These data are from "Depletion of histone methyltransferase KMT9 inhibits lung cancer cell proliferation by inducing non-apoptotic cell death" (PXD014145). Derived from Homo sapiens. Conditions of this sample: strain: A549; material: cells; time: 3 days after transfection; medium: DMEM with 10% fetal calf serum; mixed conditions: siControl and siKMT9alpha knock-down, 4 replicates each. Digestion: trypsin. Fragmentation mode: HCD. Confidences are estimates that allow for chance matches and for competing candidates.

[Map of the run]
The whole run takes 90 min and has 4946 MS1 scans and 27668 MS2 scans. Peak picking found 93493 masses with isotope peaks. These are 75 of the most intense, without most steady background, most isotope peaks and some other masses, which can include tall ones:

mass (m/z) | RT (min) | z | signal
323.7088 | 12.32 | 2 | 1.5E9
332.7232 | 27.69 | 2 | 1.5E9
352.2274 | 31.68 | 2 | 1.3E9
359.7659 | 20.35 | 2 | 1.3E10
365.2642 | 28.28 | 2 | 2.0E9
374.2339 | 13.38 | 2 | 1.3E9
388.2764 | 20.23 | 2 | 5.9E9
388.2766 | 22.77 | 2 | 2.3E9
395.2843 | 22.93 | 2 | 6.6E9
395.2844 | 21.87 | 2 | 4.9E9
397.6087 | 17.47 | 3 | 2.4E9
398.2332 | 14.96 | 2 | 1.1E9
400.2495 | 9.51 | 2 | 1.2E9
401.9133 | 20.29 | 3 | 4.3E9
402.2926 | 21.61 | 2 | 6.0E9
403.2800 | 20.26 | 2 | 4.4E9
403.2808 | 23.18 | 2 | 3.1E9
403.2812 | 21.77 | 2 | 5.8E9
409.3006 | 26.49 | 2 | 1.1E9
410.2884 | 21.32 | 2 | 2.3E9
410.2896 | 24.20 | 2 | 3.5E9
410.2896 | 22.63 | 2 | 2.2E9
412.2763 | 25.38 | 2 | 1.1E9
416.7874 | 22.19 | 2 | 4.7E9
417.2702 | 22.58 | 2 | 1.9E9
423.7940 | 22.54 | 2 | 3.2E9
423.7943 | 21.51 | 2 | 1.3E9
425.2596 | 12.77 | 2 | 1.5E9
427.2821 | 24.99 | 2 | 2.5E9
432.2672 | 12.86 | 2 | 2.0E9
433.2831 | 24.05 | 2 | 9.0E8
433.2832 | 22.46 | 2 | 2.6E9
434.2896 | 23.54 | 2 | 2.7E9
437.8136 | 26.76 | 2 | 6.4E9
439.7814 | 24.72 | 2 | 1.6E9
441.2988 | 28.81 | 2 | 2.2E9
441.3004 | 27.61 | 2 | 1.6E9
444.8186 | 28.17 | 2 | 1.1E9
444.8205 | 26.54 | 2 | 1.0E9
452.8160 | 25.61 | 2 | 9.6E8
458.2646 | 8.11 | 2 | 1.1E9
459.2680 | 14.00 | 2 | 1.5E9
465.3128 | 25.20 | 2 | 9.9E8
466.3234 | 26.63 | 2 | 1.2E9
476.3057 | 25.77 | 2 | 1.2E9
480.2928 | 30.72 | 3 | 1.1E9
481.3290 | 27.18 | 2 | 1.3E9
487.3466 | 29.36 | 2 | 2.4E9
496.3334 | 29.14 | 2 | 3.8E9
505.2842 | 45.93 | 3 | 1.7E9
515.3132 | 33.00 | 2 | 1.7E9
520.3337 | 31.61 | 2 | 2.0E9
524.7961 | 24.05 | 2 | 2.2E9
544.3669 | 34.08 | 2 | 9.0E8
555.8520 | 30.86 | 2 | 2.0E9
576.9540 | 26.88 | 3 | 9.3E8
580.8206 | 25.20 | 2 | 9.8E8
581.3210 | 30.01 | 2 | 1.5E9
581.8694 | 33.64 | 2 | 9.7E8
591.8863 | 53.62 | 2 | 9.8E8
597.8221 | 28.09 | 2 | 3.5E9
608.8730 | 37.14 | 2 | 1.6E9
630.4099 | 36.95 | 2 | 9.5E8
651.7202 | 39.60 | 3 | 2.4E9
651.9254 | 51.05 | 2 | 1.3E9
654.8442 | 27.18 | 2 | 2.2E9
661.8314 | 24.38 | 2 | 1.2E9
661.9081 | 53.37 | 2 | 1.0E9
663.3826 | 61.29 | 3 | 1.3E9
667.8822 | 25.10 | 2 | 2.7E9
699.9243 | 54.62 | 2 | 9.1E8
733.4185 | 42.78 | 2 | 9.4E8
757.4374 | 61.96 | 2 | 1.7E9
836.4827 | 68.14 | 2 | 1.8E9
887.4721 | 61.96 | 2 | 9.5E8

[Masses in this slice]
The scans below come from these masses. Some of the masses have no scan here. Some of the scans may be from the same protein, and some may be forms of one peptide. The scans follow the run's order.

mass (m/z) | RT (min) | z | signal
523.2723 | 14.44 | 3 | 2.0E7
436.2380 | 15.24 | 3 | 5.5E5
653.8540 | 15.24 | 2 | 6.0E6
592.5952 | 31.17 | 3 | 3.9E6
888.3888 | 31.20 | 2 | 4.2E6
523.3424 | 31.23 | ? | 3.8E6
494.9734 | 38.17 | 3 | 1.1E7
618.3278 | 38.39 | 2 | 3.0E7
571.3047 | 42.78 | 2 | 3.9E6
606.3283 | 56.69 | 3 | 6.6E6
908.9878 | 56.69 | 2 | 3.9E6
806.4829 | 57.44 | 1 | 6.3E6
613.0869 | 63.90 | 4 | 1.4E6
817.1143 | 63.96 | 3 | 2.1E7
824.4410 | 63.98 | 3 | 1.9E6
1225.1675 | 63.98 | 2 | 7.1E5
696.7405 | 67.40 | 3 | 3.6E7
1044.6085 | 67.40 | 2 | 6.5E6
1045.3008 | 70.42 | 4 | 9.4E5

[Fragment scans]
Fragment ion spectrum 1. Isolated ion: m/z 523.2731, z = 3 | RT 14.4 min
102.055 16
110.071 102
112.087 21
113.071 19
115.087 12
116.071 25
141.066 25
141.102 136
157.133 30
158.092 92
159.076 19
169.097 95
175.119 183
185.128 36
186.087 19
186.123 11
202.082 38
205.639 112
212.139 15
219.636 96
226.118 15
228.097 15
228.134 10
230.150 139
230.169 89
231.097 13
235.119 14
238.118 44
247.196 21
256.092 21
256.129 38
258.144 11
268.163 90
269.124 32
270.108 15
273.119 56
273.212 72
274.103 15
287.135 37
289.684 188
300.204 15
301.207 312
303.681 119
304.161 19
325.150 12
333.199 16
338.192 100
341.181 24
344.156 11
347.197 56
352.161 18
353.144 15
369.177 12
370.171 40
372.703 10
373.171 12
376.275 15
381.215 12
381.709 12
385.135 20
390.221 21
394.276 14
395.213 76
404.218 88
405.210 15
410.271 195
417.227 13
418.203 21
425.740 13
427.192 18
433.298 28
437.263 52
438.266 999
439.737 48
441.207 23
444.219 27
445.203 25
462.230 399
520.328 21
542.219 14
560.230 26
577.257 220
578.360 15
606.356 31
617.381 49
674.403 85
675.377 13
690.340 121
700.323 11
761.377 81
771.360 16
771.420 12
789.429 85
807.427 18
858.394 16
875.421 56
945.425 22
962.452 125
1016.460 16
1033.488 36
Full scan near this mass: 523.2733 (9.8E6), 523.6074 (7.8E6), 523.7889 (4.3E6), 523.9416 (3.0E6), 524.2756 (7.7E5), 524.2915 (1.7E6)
Peptide candidates:
#1 (tmt)-AHPASNAIDGTER, 99%
From: Laminin subunit alpha-5 (LAMA5, O15230)
Matched peaks: immonium E at 102.06, immonium H at 110.07, immonium R-NH3 at 112.09, int(AS-H2O) at 141.07, int(PA-CO) at 141.10, int(AI-CO) at 157.13, y1-NH3 at 158.09, int(AS) at 159.08, int(PA) at 169.10, y1 at 175.12, int(AI) at 185.13, int(NA) at 186.09, int(SN) at 202.08, b2^2+ at 219.64, intact tag at 230.17, int(TE) at 231.10, int(HP) at 235.12, int(PAS-H2O) at 238.12, int(DGT-H2O) at 256.09, int(PAS) at 256.13, b3^2+ at 268.16, int(ASN) at 273.12, a1 at 273.21, int(DGT) at 274.10, y2-NH3 at 287.14, b1 at 301.21, b4^2+ at 303.68, y2 at 304.16, b5-H2O^2+ at 338.19, int(ASNA) at 344.16, b5^2+ at 347.20, int(PASN) at 370.17, b6-H2O^2+ at 395.21, b6^2+ at 404.22, y3 at 405.21, a2 at 410.27, b2 at 438.27, b7^2+ at 439.74, int(PASNA) at 441.21, y4-H2O at 444.22, y4-NH3 at 445.20, y4 at 462.23, y5-NH3 at 560.23, y5 at 577.26, a4 at 578.36, b4 at 606.36, b5-H2O at 675.38, y6 at 690.34, y7 at 761.38, b6 at 807.43, y8-NH3 at 858.39, y8 at 875.42, y9-NH3 at 945.43, y9 at 962.45, y10-NH3 at 1016.46, y10 at 1033.49

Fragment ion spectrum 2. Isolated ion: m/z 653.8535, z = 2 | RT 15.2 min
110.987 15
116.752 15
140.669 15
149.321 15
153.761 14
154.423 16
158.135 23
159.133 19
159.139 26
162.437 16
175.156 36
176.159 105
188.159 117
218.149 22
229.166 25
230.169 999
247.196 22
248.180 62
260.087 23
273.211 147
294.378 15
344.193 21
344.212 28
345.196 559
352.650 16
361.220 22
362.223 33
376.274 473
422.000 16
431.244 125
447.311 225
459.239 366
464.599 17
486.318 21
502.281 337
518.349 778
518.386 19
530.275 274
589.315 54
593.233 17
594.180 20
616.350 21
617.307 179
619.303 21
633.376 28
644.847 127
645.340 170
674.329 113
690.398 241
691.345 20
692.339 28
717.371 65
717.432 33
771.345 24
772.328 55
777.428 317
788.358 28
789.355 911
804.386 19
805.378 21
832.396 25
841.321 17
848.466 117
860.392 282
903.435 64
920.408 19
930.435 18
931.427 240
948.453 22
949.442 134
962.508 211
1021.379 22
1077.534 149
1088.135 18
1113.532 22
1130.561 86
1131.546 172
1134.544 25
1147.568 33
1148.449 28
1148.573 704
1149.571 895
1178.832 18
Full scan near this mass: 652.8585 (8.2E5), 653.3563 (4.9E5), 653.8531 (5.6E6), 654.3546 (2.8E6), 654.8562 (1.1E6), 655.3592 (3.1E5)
Peptide candidates:
#1 (tmt)-DNASGDAAK(tmt), 99%
From: Egl nine homolog 1 (EGLN1, Q9GZT9)
Matched peaks: intact tag at 230.17, int(SGD) at 260.09, b1 at 345.20, y1 at 376.27, a2 at 431.24, y2 at 447.31, b2 at 459.24, a3 at 502.28, y3 at 518.35, b3 at 530.28, a4 at 589.32, y4-NH3 at 616.35, b4 at 617.31, y4 at 633.38, precursor-H2O^2+ at 644.85, precursor-NH3^2+ at 645.34, b5 at 674.33, y5 at 690.40, b6-H2O at 771.35, b6-NH3 at 772.33, y6 at 777.43, b6 at 789.36, a7 at 832.40, y7 at 848.47, b7 at 860.39, a8 at 903.44, b8 at 931.43, y8 at 962.51

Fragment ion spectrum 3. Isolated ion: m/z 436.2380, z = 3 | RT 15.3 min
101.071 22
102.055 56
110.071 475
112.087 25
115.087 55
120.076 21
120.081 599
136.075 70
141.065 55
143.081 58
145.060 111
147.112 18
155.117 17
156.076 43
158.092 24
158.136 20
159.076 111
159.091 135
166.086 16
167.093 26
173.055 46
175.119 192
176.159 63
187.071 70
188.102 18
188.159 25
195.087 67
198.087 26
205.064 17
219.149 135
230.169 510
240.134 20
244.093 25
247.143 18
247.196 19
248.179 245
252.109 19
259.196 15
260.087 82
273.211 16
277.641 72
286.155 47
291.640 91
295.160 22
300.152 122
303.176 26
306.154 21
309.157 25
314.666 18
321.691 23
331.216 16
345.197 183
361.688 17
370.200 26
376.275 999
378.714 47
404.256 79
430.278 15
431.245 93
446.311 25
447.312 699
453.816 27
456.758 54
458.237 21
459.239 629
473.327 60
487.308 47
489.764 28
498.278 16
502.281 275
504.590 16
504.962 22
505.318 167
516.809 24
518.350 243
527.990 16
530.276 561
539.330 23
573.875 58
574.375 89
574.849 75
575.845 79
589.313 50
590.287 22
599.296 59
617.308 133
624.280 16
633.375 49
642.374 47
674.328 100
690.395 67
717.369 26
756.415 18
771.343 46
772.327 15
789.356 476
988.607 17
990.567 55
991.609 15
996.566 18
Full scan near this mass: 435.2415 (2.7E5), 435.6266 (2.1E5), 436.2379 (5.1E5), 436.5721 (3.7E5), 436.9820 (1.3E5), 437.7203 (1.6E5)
Same neutral mass as scan 2, at another charge and at about the same time. Shared peaks include that scan's b4, b5, b6, y1, y2, y3, y4 and y5.
Peptide candidates:
#1 (tmt)-DNASGDAAK(tmt), 99%
From: Egl nine homolog 1 (EGLN1, Q9GZT9)
Matched peaks: int(AA-CO) at 115.09, int(AS-H2O) at 141.07, int(AA) at 143.08, int(SG) at 145.06, int(AS) at 159.08, int(GD) at 173.06, int(DA) at 187.07, intact tag at 230.17, int(GDA) at 244.09, int(SGD) at 260.09, b1 at 345.20, y1 at 376.28, a2 at 431.25, y2 at 447.31, b2 at 459.24, a3 at 502.28, y3 at 518.35, b3 at 530.28, a4 at 589.31, b4-H2O at 599.30, b4 at 617.31, y4 at 633.38, b5 at 674.33, y5 at 690.40, b6-H2O at 771.34, b6-NH3 at 772.33, b6 at 789.36

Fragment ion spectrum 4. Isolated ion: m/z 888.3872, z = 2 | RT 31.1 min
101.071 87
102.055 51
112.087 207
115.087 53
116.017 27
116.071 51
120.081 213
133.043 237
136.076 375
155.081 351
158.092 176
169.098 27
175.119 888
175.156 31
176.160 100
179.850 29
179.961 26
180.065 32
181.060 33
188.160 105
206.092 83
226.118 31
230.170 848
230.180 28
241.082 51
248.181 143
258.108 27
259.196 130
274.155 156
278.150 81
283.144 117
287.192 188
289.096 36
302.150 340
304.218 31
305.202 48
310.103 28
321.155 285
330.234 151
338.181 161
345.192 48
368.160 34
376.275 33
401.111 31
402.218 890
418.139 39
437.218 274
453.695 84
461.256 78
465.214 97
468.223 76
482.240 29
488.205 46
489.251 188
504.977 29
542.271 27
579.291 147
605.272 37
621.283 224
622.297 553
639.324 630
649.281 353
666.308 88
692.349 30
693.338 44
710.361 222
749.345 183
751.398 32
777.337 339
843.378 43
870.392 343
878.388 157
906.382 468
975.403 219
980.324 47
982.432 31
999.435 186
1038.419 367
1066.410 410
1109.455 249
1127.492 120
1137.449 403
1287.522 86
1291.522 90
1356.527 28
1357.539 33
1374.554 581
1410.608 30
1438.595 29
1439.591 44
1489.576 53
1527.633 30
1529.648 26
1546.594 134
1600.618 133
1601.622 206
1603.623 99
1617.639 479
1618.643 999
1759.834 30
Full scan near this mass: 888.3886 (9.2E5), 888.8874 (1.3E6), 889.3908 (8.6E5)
Peptide candidates:
#1 (tmt)-GDSC(cam)QEC(cam)APGFYR, 99%
From: Laminin subunit alpha-5 (LAMA5, O15230)
Matched peaks: immonium Q at 101.07, immonium E at 102.06, immonium R-NH3 at 112.09, immonium F at 120.08, immonium C(cam) at 133.04, immonium Y at 136.08, int(PG) at 155.08, y1-NH3 at 158.09, int(AP) at 169.10, y1 at 175.12, int(APG) at 226.12, intact tag at 230.17, int(QE) at 258.11, a1 at 259.20, b1 at 287.19, int(C(cam)Q) at 289.10, int(PGF) at 302.15, y2-NH3 at 321.16, y2 at 338.18, int(GFY) at 368.16, b2 at 402.22, int(C(cam)QE) at 418.14, a3 at 461.26, int(PGFY) at 465.21, y3-NH3 at 468.22, b3 at 489.25, y4 at 542.27, a4 at 621.28, y5-NH3 at 622.30, y5 at 639.32, b4 at 649.28, y6-NH3 at 693.34, y6 at 710.36, a5 at 749.35, b5 at 777.34, y7 at 870.39, a6 at 878.39, b6 at 906.38, y8 at 999.44, a7 at 1038.42, b7 at 1066.41, a8 at 1109.46, y9 at 1127.49, b8 at 1137.45, y10 at 1287.52, b10 at 1291.52, y11-NH3 at 1357.54, y11 at 1374.55, b11 at 1438.60, b11 iso1 at 1439.59, y12 at 1489.58

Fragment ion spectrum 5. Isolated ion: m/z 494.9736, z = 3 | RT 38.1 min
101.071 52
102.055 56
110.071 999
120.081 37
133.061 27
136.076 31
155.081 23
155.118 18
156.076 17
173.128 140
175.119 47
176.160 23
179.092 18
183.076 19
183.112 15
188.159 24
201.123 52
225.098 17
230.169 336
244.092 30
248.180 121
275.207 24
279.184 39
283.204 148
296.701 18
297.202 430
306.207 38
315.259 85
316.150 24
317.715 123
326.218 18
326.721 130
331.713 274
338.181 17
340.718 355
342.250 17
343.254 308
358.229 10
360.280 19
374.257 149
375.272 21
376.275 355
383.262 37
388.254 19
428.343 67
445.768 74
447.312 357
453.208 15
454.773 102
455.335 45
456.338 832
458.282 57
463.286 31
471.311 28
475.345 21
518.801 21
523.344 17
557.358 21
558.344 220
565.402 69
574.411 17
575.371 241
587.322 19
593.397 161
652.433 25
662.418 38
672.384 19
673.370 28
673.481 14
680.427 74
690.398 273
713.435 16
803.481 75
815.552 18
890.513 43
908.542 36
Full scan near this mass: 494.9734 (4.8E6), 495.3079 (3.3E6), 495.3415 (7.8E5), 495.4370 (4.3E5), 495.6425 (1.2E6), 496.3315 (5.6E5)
Peptide candidates:
#1 (tmt)-LLHSLDQAK(tmt), 99%
From: Laminin subunit alpha-5 (LAMA5, O15230)
Matched peaks: immonium Q at 101.07, immonium H at 110.07, int(SL-CO) at 173.13, int(SL-H2O) at 183.11, int(SL) at 201.12, int(HS) at 225.10, intact tag at 230.17, int(DQ) at 244.09, b3^2+ at 297.20, a1 at 315.26, int(SLD) at 316.15, b4-H2O^2+ at 331.71, int(LHS) at 338.18, b4^2+ at 340.72, b1 at 343.25, y1 at 376.28, b5-H2O^2+ at 388.25, a2 at 428.34, y2 at 447.31, int(HSLD) at 453.21, b6^2+ at 454.77, b2 at 456.34, b7^2+ at 518.80, y3-H2O at 557.36, y3-NH3 at 558.34, a3 at 565.40, y3 at 575.37, b3 at 593.40, a4 at 652.43, b4-H2O at 662.42, y4-H2O at 672.38, y4-NH3 at 673.37, b4 at 680.43, y4 at 690.40, y5 at 803.48, y6 at 890.51, b6 at 908.54

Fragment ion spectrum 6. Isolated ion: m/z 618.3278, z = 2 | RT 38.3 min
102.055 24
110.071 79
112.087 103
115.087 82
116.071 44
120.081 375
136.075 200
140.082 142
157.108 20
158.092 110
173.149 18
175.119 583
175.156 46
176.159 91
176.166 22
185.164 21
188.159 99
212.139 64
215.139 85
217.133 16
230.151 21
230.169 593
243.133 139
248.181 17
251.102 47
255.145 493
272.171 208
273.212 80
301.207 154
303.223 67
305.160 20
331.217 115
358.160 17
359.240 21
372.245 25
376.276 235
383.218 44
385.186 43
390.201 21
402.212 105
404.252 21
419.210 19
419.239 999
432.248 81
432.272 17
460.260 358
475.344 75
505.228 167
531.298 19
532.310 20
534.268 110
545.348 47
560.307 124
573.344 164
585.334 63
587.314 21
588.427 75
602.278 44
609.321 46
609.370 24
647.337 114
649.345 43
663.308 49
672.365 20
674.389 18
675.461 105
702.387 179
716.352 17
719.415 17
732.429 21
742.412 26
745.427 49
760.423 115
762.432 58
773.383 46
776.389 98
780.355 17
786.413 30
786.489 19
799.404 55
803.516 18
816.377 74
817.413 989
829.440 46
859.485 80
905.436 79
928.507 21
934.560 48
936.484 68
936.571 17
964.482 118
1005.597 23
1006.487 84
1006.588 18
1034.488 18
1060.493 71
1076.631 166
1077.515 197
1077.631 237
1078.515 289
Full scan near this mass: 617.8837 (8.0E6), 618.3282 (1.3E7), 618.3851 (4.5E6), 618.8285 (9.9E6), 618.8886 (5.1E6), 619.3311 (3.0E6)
Peptide candidates:
#1 (tmt)-TEIEDFPR, 99%
From: Beta-hexosaminidase subunit alpha (HEXA, P06865)
Matched peaks: immonium E at 102.06, immonium R-NH3 at 112.09, immonium F at 120.08, y1-H2O at 157.11, y1-NH3 at 158.09, y1 at 175.12, int(EI-CO) at 215.14, intact tag at 230.17, int(EI) at 243.13, y2-NH3 at 255.15, y2 at 272.17, a1 at 303.22, b1 at 331.22, int(IED) at 358.16, y3-NH3 at 402.21, y3 at 419.24, b2 at 460.26, int(IEDF) at 505.23, y4 at 534.27, a3 at 545.35, b3 at 573.34, precursor-H2O^2+ at 609.32, y5 at 663.31, a4 at 674.39, b4 at 702.39, y6 at 776.39, b5-H2O at 799.40, b5 at 817.41, y7 at 905.44, a6 at 936.48, b6 at 964.48
Looks chimeric with: (tmt)-AMQSLVK(tmt) [z=2] - y1 at 376.28, b2 at 432.25, y2 at 475.34, b3 at 560.31, y3 at 588.43, b4 at 647.34, y4 at 675.46, b5 at 760.42, y5 at 803.52, b6 at 859.49, y6 at 934.56

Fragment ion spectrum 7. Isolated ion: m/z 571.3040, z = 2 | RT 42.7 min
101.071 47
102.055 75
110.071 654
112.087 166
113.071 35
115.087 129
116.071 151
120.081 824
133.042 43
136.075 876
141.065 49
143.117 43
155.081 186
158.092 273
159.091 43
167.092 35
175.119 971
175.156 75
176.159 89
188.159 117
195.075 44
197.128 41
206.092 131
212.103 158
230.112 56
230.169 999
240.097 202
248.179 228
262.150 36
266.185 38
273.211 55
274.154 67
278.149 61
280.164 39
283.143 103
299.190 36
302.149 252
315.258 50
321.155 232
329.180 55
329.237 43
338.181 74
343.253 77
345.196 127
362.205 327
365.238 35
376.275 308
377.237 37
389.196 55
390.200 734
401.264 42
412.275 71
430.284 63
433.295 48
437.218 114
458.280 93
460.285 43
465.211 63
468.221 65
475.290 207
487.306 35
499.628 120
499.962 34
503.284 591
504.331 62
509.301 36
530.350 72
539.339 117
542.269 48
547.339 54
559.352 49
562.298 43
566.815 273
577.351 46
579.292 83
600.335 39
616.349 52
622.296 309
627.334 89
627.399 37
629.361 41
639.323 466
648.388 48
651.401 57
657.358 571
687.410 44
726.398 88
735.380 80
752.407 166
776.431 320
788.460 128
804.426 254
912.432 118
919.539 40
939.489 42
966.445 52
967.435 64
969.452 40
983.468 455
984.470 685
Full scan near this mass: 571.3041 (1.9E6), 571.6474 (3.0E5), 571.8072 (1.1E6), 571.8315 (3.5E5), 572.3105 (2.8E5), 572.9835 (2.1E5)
Peptide candidates:
#1 (tmt)-C(cam)LPGFYR, 99%
From: Laminin subunit alpha-5 (LAMA5, O15230) (or a close relative)
Matched peaks: immonium R-NH3 at 112.09, immonium F at 120.08, immonium C(cam) at 133.04, immonium Y at 136.08, int(PG) at 155.08, y1-NH3 at 158.09, y1 at 175.12, intact tag at 230.17, int(PGF) at 302.15, y2-NH3 at 321.16, y2 at 338.18, a1 at 362.21, b1 at 390.20, int(PGFY) at 465.21, y3-NH3 at 468.22, a2 at 475.29, b2 at 503.28, y4 at 542.27, precursor-H2O^2+ at 562.30, b3 at 600.34, y5-NH3 at 622.30, a4 at 629.36, y5 at 639.32, b4 at 657.36, y6-NH3 at 735.38, y6 at 752.41, a5 at 776.43, b5 at 804.43

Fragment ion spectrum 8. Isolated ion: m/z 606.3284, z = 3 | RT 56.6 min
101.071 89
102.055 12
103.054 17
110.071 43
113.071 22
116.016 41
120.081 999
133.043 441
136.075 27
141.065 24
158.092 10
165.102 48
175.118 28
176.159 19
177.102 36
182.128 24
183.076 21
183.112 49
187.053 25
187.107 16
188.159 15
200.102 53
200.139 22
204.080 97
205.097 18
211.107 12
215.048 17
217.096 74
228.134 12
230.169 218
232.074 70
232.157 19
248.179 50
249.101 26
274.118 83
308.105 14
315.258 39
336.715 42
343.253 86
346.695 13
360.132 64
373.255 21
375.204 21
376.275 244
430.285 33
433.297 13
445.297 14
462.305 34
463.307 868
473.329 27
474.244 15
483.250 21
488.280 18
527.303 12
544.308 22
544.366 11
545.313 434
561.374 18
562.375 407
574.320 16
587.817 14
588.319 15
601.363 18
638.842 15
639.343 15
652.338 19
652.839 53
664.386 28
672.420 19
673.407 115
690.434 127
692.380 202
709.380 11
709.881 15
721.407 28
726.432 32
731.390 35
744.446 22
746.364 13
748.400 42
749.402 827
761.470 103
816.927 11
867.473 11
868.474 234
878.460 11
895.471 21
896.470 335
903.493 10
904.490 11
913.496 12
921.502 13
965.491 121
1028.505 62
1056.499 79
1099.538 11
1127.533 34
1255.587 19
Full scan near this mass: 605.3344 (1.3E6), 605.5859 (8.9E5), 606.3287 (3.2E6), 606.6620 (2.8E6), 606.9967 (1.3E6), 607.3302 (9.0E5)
Peptide candidates:
#1 (tmt)-LSDFGFC(cam)AQVSK(tmt), 99%
From: Serine/threonine-protein kinase PAK 4 (PAK4, O96013) (or a close relative)
Matched peaks: immonium Q at 101.07, immonium F at 120.08, immonium C(cam) at 133.04, int(FG-CO) at 177.10, int(VS) at 187.11, int(AQ) at 200.10, int(QV-CO) at 200.14, int(C(cam)A-CO) at 204.08, int(FG) at 205.10, int(QV) at 228.13, intact tag at 230.17, int(C(cam)A) at 232.07, y2^2+ at 232.16, int(FC(cam)) at 308.11, a1 at 315.26, y4-H2O^2+ at 336.72, b1 at 343.25, int(C(cam)AQ) at 360.13, y1 at 376.28, b2 at 430.29, y2-H2O at 445.30, y2 at 463.31, b3-H2O at 527.30, y3-H2O at 544.37, b3 at 545.31, y3 at 562.38, a4 at 664.39, y4-H2O at 672.42, y4-NH3 at 673.41, y4 at 690.43, b4 at 692.38, a5 at 721.41, b5-H2O at 731.39, y5-NH3 at 744.45, b5 at 749.40, y5 at 761.47, a6 at 868.47, b6-H2O at 878.46, b6 at 896.47, y6-H2O at 903.49, y6-H2O iso1 at 904.49, y6 at 921.50, a7 at 1028.51, b7 at 1056.50, a8 at 1099.54, b8 at 1127.53, b9 at 1255.59

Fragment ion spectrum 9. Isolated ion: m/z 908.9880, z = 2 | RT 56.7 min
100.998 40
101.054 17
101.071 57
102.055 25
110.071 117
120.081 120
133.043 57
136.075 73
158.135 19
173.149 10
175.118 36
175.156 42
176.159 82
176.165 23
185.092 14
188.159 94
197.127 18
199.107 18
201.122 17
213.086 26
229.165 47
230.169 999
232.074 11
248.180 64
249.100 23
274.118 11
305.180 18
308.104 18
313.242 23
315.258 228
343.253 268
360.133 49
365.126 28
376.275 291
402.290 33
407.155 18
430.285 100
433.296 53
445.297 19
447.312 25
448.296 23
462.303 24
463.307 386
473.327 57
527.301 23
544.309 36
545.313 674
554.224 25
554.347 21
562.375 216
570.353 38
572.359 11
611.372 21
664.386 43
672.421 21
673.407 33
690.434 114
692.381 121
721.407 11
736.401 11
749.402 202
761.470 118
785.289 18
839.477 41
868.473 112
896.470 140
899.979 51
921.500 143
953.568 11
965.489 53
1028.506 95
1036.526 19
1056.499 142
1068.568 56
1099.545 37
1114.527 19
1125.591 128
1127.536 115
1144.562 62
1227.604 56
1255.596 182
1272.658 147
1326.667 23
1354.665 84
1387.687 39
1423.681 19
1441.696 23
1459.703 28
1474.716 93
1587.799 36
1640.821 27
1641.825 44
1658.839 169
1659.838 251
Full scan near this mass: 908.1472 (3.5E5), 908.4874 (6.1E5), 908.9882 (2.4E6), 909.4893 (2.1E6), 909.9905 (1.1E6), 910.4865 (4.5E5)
Same neutral mass as scan 8, at another charge and at about the same time. Recurring here: scan 8's b8, b9, y1, y2, y3, y4, y5 and y6.
Peptide candidates:
#1 (tmt)-LSDFGFC(cam)AQVSK(tmt), 99%
From: Serine/threonine-protein kinase PAK 4 (PAK4, O96013) (or a close relative)
Matched peaks: immonium Q at 101.07, immonium F at 120.08, immonium C(cam) at 133.04, intact tag at 230.17, int(C(cam)A) at 232.07, int(FC(cam)) at 308.10, a1 at 315.26, b1 at 343.25, int(C(cam)AQ) at 360.13, int(GFC(cam)) at 365.13, y1 at 376.28, a2 at 402.29, int(SDFG) at 407.16, b2 at 430.29, y2-H2O at 445.30, y2 at 463.31, b3-H2O at 527.30, b3 at 545.31, y3 at 562.38, a4 at 664.39, y4-H2O at 672.42, y4-NH3 at 673.41, y4 at 690.43, b4 at 692.38, a5 at 721.41, b5 at 749.40, y5 at 761.47, a6 at 868.47, b6 at 896.47, precursor-H2O^2+ at 899.98, y6 at 921.50, a7 at 1028.51, b7 at 1056.50, y7 at 1068.57, a8 at 1099.55, y8 at 1125.59, b8 at 1127.54, a9 at 1227.60, b9 at 1255.60, y9 at 1272.66, a10 at 1326.67, b10 at 1354.67, y10 at 1387.69, b11-H2O at 1423.68, b11 at 1441.70, y11 at 1474.72

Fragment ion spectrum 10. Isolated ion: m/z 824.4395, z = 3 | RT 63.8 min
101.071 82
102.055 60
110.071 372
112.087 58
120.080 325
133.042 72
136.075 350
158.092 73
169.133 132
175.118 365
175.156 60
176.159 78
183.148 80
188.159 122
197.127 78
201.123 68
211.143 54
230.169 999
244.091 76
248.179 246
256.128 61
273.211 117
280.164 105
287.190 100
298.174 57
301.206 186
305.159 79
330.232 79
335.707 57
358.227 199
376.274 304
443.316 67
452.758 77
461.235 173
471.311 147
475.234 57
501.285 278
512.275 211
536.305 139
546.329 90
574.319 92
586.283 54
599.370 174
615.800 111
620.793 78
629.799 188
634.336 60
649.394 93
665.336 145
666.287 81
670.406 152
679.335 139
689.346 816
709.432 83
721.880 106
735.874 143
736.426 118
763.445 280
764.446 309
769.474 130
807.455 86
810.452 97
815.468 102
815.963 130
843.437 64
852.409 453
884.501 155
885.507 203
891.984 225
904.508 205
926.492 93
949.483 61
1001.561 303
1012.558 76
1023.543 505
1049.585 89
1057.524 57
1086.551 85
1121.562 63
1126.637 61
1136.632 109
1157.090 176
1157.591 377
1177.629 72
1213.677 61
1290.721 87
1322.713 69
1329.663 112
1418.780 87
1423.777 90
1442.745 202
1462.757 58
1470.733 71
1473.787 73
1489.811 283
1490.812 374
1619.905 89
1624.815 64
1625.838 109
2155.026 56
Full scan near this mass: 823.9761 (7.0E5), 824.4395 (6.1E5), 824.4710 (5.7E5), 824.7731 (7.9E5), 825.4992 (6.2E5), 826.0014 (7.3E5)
Peptide candidates: unknown

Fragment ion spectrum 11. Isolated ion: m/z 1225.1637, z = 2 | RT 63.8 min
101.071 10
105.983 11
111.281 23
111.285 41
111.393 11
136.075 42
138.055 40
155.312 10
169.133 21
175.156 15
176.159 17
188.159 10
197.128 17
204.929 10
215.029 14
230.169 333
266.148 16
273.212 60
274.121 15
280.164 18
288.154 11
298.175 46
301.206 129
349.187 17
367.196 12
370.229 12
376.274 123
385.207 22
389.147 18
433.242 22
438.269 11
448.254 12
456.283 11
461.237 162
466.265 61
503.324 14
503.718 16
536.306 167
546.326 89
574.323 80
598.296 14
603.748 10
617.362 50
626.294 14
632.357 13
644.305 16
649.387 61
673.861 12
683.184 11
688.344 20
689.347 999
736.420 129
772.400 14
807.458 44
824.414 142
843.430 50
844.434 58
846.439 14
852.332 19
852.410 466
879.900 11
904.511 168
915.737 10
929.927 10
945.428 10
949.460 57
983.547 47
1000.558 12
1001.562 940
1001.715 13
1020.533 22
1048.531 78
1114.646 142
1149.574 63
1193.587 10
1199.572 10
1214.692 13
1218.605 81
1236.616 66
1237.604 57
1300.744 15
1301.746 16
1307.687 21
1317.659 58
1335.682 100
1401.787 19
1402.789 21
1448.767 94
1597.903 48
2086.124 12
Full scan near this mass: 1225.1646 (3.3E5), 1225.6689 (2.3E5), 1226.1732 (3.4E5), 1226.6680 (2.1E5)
Peptide candidates:
#1 (tmt)-AC(cam)LDYPVTSVLPPASLC(cam)K(tmt), 99%
From: Pituitary tumor-transforming gene 1 protein-interacting protein (PTTG1IP, P53801)
Matched peaks: immonium Y at 136.08, int(PV-CO) at 169.13, int(PV) at 197.13, intact tag at 230.17, int(PPA) at 266.15, a1 at 273.21, int(C(cam)L) at 274.12, int(PVT-H2O) at 280.16, int(VTS) at 288.15, int(PVT) at 298.18, b1 at 301.21, y1 at 376.27, int(PVTS) at 385.21, int(C(cam)LD) at 389.15, a2 at 433.24, b2 at 461.24, int(PPASL) at 466.27, y2 at 536.31, a3 at 546.33, b3 at 574.32, int(PPASLC(cam)) at 626.29, y3-NH3 at 632.36, y3 at 649.39, b4 at 689.35, y4 at 736.42, y5 at 807.46, a5 at 824.41, b5 at 852.41, y6 at 904.51, b6 at 949.46, y7-H2O at 983.55, y7 at 1001.56, a7 at 1020.53, b7 at 1048.53, y8 at 1114.65, b8 at 1149.57, b9-H2O at 1218.61, b9 at 1236.62, y10 at 1300.74, y10 iso1 at 1301.75, a10 at 1307.69, b10-H2O at 1317.66, b10 at 1335.68, y11 at 1401.79, y11 iso1 at 1402.79, b11 at 1448.77, y13 at 1597.90

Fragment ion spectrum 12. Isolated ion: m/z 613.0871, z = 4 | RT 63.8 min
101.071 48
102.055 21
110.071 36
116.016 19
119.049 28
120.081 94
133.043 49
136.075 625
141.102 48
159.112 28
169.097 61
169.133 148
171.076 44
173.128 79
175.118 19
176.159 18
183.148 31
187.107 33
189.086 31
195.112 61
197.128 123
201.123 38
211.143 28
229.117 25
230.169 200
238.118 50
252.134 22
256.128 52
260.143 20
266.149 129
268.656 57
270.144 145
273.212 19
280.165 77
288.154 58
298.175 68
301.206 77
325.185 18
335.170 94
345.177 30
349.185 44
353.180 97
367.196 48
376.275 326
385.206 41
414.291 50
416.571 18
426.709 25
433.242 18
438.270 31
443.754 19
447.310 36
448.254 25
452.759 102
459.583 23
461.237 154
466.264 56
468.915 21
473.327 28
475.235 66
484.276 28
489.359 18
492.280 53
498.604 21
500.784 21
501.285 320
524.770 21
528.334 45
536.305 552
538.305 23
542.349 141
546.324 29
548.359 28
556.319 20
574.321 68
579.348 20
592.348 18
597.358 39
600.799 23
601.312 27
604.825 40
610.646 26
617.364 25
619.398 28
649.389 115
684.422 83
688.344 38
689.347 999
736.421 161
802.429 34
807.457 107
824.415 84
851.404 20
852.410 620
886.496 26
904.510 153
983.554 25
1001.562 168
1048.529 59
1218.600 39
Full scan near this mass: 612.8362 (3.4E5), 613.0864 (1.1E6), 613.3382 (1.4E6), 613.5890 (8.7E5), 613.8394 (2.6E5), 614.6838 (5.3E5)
The same neutral mass as scan 11, at another charge and at about the same time. Recurring here: scan 11's b7, y1, y2, y3, y4, y5, y6 and y7.
Peptide candidates:
#1 (tmt)-AC(cam)LDYPVTSVLPPASLC(cam)K(tmt), 99%
From: Pituitary tumor-transforming gene 1 protein-interacting protein (PTTG1IP, P53801)
Matched peaks: immonium C(cam) at 133.04, immonium Y at 136.08, int(PA-CO) at 141.10, int(SV-CO) at 159.11, int(PA) at 169.10, int(PV-CO) at 169.13, int(TS-H2O) at 171.08, int(VT-CO) at 173.13, int(LP-CO) at 183.15, int(SV) at 187.11, int(TS) at 189.09, int(PP) at 195.11, int(PV) at 197.13, int(VT) at 201.12, int(LP) at 211.14, int(LD) at 229.12, intact tag at 230.17, int(PAS-H2O) at 238.12, int(PAS) at 256.13, y2-NH3^2+ at 260.14, int(PPA) at 266.15, y2^2+ at 268.66, int(VTS-H2O) at 270.14, a1 at 273.21, int(PVT-H2O) at 280.17, int(VTS) at 288.15, int(PVT) at 298.18, b1 at 301.21, int(PPAS) at 353.18, y1 at 376.28, int(PVTS) at 385.21, a2 at 433.24, y6-H2O^2+ at 443.75, y6^2+ at 452.76, b2 at 461.24, int(PPASL) at 466.26, int(PVTSV) at 484.28, y7-H2O^2+ at 492.28, y7^2+ at 501.29, y2 at 536.31, a3 at 546.32, b3 at 574.32, int(PVTSVL) at 597.36, y3 at 649.39, b4 at 689.35, y4 at 736.42, y5 at 807.46, a5 at 824.42, b5 at 852.41, y6-H2O at 886.50, y6 at 904.51, y7-H2O at 983.55, y7 at 1001.56, b7 at 1048.53, b9-H2O at 1218.60

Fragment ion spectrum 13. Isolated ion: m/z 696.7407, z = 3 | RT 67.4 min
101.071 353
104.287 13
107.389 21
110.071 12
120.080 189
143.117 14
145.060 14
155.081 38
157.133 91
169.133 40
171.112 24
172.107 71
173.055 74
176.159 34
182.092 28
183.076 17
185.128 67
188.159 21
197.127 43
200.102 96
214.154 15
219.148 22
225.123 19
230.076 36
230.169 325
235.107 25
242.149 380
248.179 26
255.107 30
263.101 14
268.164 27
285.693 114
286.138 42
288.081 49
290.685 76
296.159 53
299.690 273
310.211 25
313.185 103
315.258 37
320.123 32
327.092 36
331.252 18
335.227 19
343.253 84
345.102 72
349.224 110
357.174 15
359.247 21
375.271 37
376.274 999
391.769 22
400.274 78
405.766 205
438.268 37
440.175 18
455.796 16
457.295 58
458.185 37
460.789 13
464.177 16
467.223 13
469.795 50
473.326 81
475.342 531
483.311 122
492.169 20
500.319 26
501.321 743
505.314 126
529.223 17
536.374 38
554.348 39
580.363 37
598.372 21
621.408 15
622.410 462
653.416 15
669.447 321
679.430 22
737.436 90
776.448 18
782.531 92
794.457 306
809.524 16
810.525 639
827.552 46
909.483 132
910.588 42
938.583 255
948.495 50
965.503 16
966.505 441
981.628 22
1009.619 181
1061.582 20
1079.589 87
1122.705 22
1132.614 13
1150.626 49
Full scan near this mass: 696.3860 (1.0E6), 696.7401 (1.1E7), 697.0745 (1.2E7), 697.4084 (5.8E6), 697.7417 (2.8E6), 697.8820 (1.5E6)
Peptide candidates:
#1 (tmt)-LGTPVLQALGDGDFVK(tmt), 99%
From: Phosphoenolpyruvate carboxykinase [GTP], mitochondrial (PCK2, Q16822)
Matched peaks: immonium Q at 101.07, immonium F at 120.08, int(LG-CO) at 143.12, int(GD-CO) at 145.06, int(AL-CO) at 157.13, int(PV-CO) at 169.13, int(LG) at 171.11, int(QA-CO) at 172.11, int(GD) at 173.06, int(AL) at 185.13, int(PV) at 197.13, int(QA) at 200.10, int(LQ-CO) at 214.15, int(GDG) at 230.08, intact tag at 230.17, int(DF-CO) at 235.11, int(LQ) at 242.15, int(DF) at 263.10, int(LGD) at 286.14, int(DGD) at 288.08, int(PVL) at 310.21, int(LQA) at 313.19, a1 at 315.26, int(GDF) at 320.12, b1 at 343.25, int(GDGD) at 345.10, int(ALGD) at 357.17, y1-NH3 at 359.25, y1 at 376.27, b2 at 400.27, int(PVLQ) at 438.27, a3 at 473.33, y2 at 475.34, b3-H2O at 483.31, b3 at 501.32, b4-H2O at 580.36, b4 at 598.37, y3 at 622.41, b5-H2O at 679.43, y4 at 737.44, y5-H2O at 776.45, a6 at 782.53, y5 at 794.46, b6 at 810.53, y6 at 909.48, a7 at 910.59, b7 at 938.58, y7-H2O at 948.50, y7 at 966.51, a8 at 981.63, b8 at 1009.62, y8-H2O at 1061.58, y8 at 1079.59, b9 at 1122.71, y9-H2O at 1132.61, y9 at 1150.63

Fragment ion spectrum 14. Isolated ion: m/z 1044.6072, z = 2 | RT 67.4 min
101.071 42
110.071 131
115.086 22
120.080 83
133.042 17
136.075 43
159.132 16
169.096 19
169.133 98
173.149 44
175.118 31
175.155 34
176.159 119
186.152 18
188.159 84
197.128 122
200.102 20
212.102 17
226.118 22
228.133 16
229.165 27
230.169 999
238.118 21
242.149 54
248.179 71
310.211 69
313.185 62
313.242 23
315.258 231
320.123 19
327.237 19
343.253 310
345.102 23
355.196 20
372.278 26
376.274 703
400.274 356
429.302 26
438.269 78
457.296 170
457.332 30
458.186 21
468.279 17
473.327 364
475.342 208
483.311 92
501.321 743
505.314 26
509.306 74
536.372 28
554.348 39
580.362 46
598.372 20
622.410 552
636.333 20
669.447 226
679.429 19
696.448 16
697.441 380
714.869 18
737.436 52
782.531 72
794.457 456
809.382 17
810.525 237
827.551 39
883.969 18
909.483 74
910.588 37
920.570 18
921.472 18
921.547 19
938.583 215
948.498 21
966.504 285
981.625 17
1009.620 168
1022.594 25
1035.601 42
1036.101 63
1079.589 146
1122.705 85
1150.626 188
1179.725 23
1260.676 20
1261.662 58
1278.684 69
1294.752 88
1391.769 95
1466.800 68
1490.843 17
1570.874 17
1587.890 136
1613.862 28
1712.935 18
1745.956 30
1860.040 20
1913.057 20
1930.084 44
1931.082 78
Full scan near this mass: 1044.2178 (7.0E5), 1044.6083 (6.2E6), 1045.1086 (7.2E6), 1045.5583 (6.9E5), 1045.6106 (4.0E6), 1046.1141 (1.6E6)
Same neutral mass as scan 13, at another charge and at about the same time. Shared peaks include that scan's y2, y3, y4, y5, y6, y7, y8 and y9.
Peptide candidates:
#1 (tmt)-LGTPVLQALGDGDFVK(tmt), 99%
From: Phosphoenolpyruvate carboxykinase [GTP], mitochondrial (PCK2, Q16822)
Matched peaks: immonium Q at 101.07, immonium F at 120.08, int(PV-CO) at 169.13, int(PV) at 197.13, int(QA) at 200.10, intact tag at 230.17, int(LQ) at 242.15, int(PVL) at 310.21, int(LQA) at 313.19, a1 at 315.26, int(GDF) at 320.12, b1 at 343.25, int(GDGD) at 345.10, int(GTPV) at 355.20, a2 at 372.28, y1 at 376.27, b2 at 400.27, int(PVLQ) at 438.27, y2-H2O at 457.33, a3 at 473.33, y2 at 475.34, b3-H2O at 483.31, b3 at 501.32, int(PVLQA) at 509.31, b4-H2O at 580.36, b4 at 598.37, y3 at 622.41, a5 at 669.45, b5-H2O at 679.43, b5 at 697.44, y4 at 737.44, a6 at 782.53, y5 at 794.46, b6 at 810.53, y6 at 909.48, a7 at 910.59, b7-H2O at 920.57, b7 at 938.58, y7-H2O at 948.50, y7 at 966.50, a8 at 981.63, b8 at 1009.62, precursor-H2O^2+ at 1035.60, precursor-H2O^2+ iso1 at 1036.10, y8 at 1079.59, b9 at 1122.71, y9 at 1150.63, b10 at 1179.73, y10-H2O at 1260.68, y10-NH3 at 1261.66, y10 at 1278.68, b11 at 1294.75, y11 at 1391.77, b13 at 1466.80, y12 at 1490.84, y13-NH3 at 1570.87, y13 at 1587.89, b14 at 1613.86, b15 at 1712.94, y15 at 1745.96

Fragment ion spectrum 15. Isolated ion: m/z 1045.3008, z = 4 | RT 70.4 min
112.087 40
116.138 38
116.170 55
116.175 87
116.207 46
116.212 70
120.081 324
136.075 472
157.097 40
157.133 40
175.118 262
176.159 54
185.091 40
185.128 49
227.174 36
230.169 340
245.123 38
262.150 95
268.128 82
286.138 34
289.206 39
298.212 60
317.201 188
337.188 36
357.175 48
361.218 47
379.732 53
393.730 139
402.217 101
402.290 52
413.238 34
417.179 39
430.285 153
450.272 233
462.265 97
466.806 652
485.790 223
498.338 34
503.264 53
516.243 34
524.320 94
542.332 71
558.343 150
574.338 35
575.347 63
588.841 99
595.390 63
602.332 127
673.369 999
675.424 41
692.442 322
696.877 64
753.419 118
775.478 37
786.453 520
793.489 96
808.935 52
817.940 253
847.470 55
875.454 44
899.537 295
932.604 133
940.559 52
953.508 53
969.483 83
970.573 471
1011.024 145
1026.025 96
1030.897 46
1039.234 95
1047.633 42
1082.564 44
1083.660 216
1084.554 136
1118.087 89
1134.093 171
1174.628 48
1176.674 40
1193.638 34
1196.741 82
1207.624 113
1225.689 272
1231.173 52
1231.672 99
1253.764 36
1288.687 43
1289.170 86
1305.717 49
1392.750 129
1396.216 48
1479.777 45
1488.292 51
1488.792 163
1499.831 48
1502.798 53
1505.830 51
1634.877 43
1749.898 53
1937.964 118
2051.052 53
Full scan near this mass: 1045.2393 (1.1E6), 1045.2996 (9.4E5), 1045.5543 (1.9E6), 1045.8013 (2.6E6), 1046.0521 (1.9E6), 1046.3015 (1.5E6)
Peptide candidates:
#1 (tmt)-GDTVAPGAEGLLNLRPDDFVFYVGGYPSTFTPPPLLR, 99%
From: Laminin subunit alpha-5 (LAMA5, O15230)
Matched peaks: immonium R-NH3 at 112.09, immonium F at 120.08, immonium Y at 136.08, y1 at 175.12, intact tag at 230.17, int(PST-H2O) at 268.13, int(PST) at 286.14, b2 at 402.22, int(EGLL) at 413.24, y8-NH3^2+ at 462.27, y4 at 498.34, b3 at 503.26, a4 at 574.34, y5 at 595.39, b4 at 602.33, b5 at 673.37, y6 at 692.44, y7-H2O at 775.48, y7 at 793.49, b15^2+ at 847.47, y8 at 940.56, b17^2+ at 953.51, b18^2+ at 1011.02, b20^2+ at 1134.09, b21^2+ at 1207.62, y11 at 1225.69, y14 at 1502.80, y36-NH3^2+ at 1937.96

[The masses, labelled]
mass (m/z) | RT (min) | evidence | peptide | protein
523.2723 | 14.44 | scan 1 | (tmt)-AHPASNAIDGTER | LAMA5
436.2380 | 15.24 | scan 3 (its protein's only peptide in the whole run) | (tmt)-DNASGDAAK(tmt) | EGLN1 (rests on one peptide)
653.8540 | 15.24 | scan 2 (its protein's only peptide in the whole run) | (tmt)-DNASGDAAK(tmt) | EGLN1 (rests on one peptide)
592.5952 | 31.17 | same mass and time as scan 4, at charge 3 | (tmt)-GDSC(cam)QEC(cam)APGFYR | LAMA5
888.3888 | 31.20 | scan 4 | (tmt)-GDSC(cam)QEC(cam)APGFYR | LAMA5
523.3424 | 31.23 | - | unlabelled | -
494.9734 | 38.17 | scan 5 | (tmt)-LLHSLDQAK(tmt) | LAMA5
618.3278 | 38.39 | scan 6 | (tmt)-TEIEDFPR | HEXA
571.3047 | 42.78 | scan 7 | (tmt)-C(cam)LPGFYR | LAMA5 (or a close relative)
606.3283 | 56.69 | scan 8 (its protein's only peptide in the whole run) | (tmt)-LSDFGFC(cam)AQVSK(tmt) | PAK4 (or a close relative) (rests on one peptide)
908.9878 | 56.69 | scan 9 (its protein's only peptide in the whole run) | (tmt)-LSDFGFC(cam)AQVSK(tmt) | PAK4 (or a close relative) (rests on one peptide)
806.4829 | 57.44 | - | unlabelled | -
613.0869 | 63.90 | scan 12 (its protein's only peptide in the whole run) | (tmt)-AC(cam)LDYPVTSVLPPASLC(cam)K(tmt) | PTTG1IP (rests on one peptide)
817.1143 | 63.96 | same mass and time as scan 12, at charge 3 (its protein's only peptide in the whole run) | (tmt)-AC(cam)LDYPVTSVLPPASLC(cam)K(tmt) | PTTG1IP (rests on one peptide)
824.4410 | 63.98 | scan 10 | unlabelled | -
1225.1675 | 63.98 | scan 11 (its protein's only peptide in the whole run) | (tmt)-AC(cam)LDYPVTSVLPPASLC(cam)K(tmt) | PTTG1IP (rests on one peptide)
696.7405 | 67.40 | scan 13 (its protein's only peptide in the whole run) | (tmt)-LGTPVLQALGDGDFVK(tmt) | PCK2 (rests on one peptide)
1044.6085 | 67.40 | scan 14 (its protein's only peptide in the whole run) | (tmt)-LGTPVLQALGDGDFVK(tmt) | PCK2 (rests on one peptide)
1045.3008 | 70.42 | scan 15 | (tmt)-GDTVAPGAEGLLNLRPDDFVFYVGGYPSTFTPPPLLR | LAMA5

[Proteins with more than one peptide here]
- Scans 1, 4, 5, 7 and 15: 5 peptides of Laminin subunit alpha-5 (LAMA5, O15230). These scans cover residues 114-126, 408-414, 1839-1851, 2443-2451 and 2856-2892 of its 3695 residues. 1 of the peptides could also come from a close relative.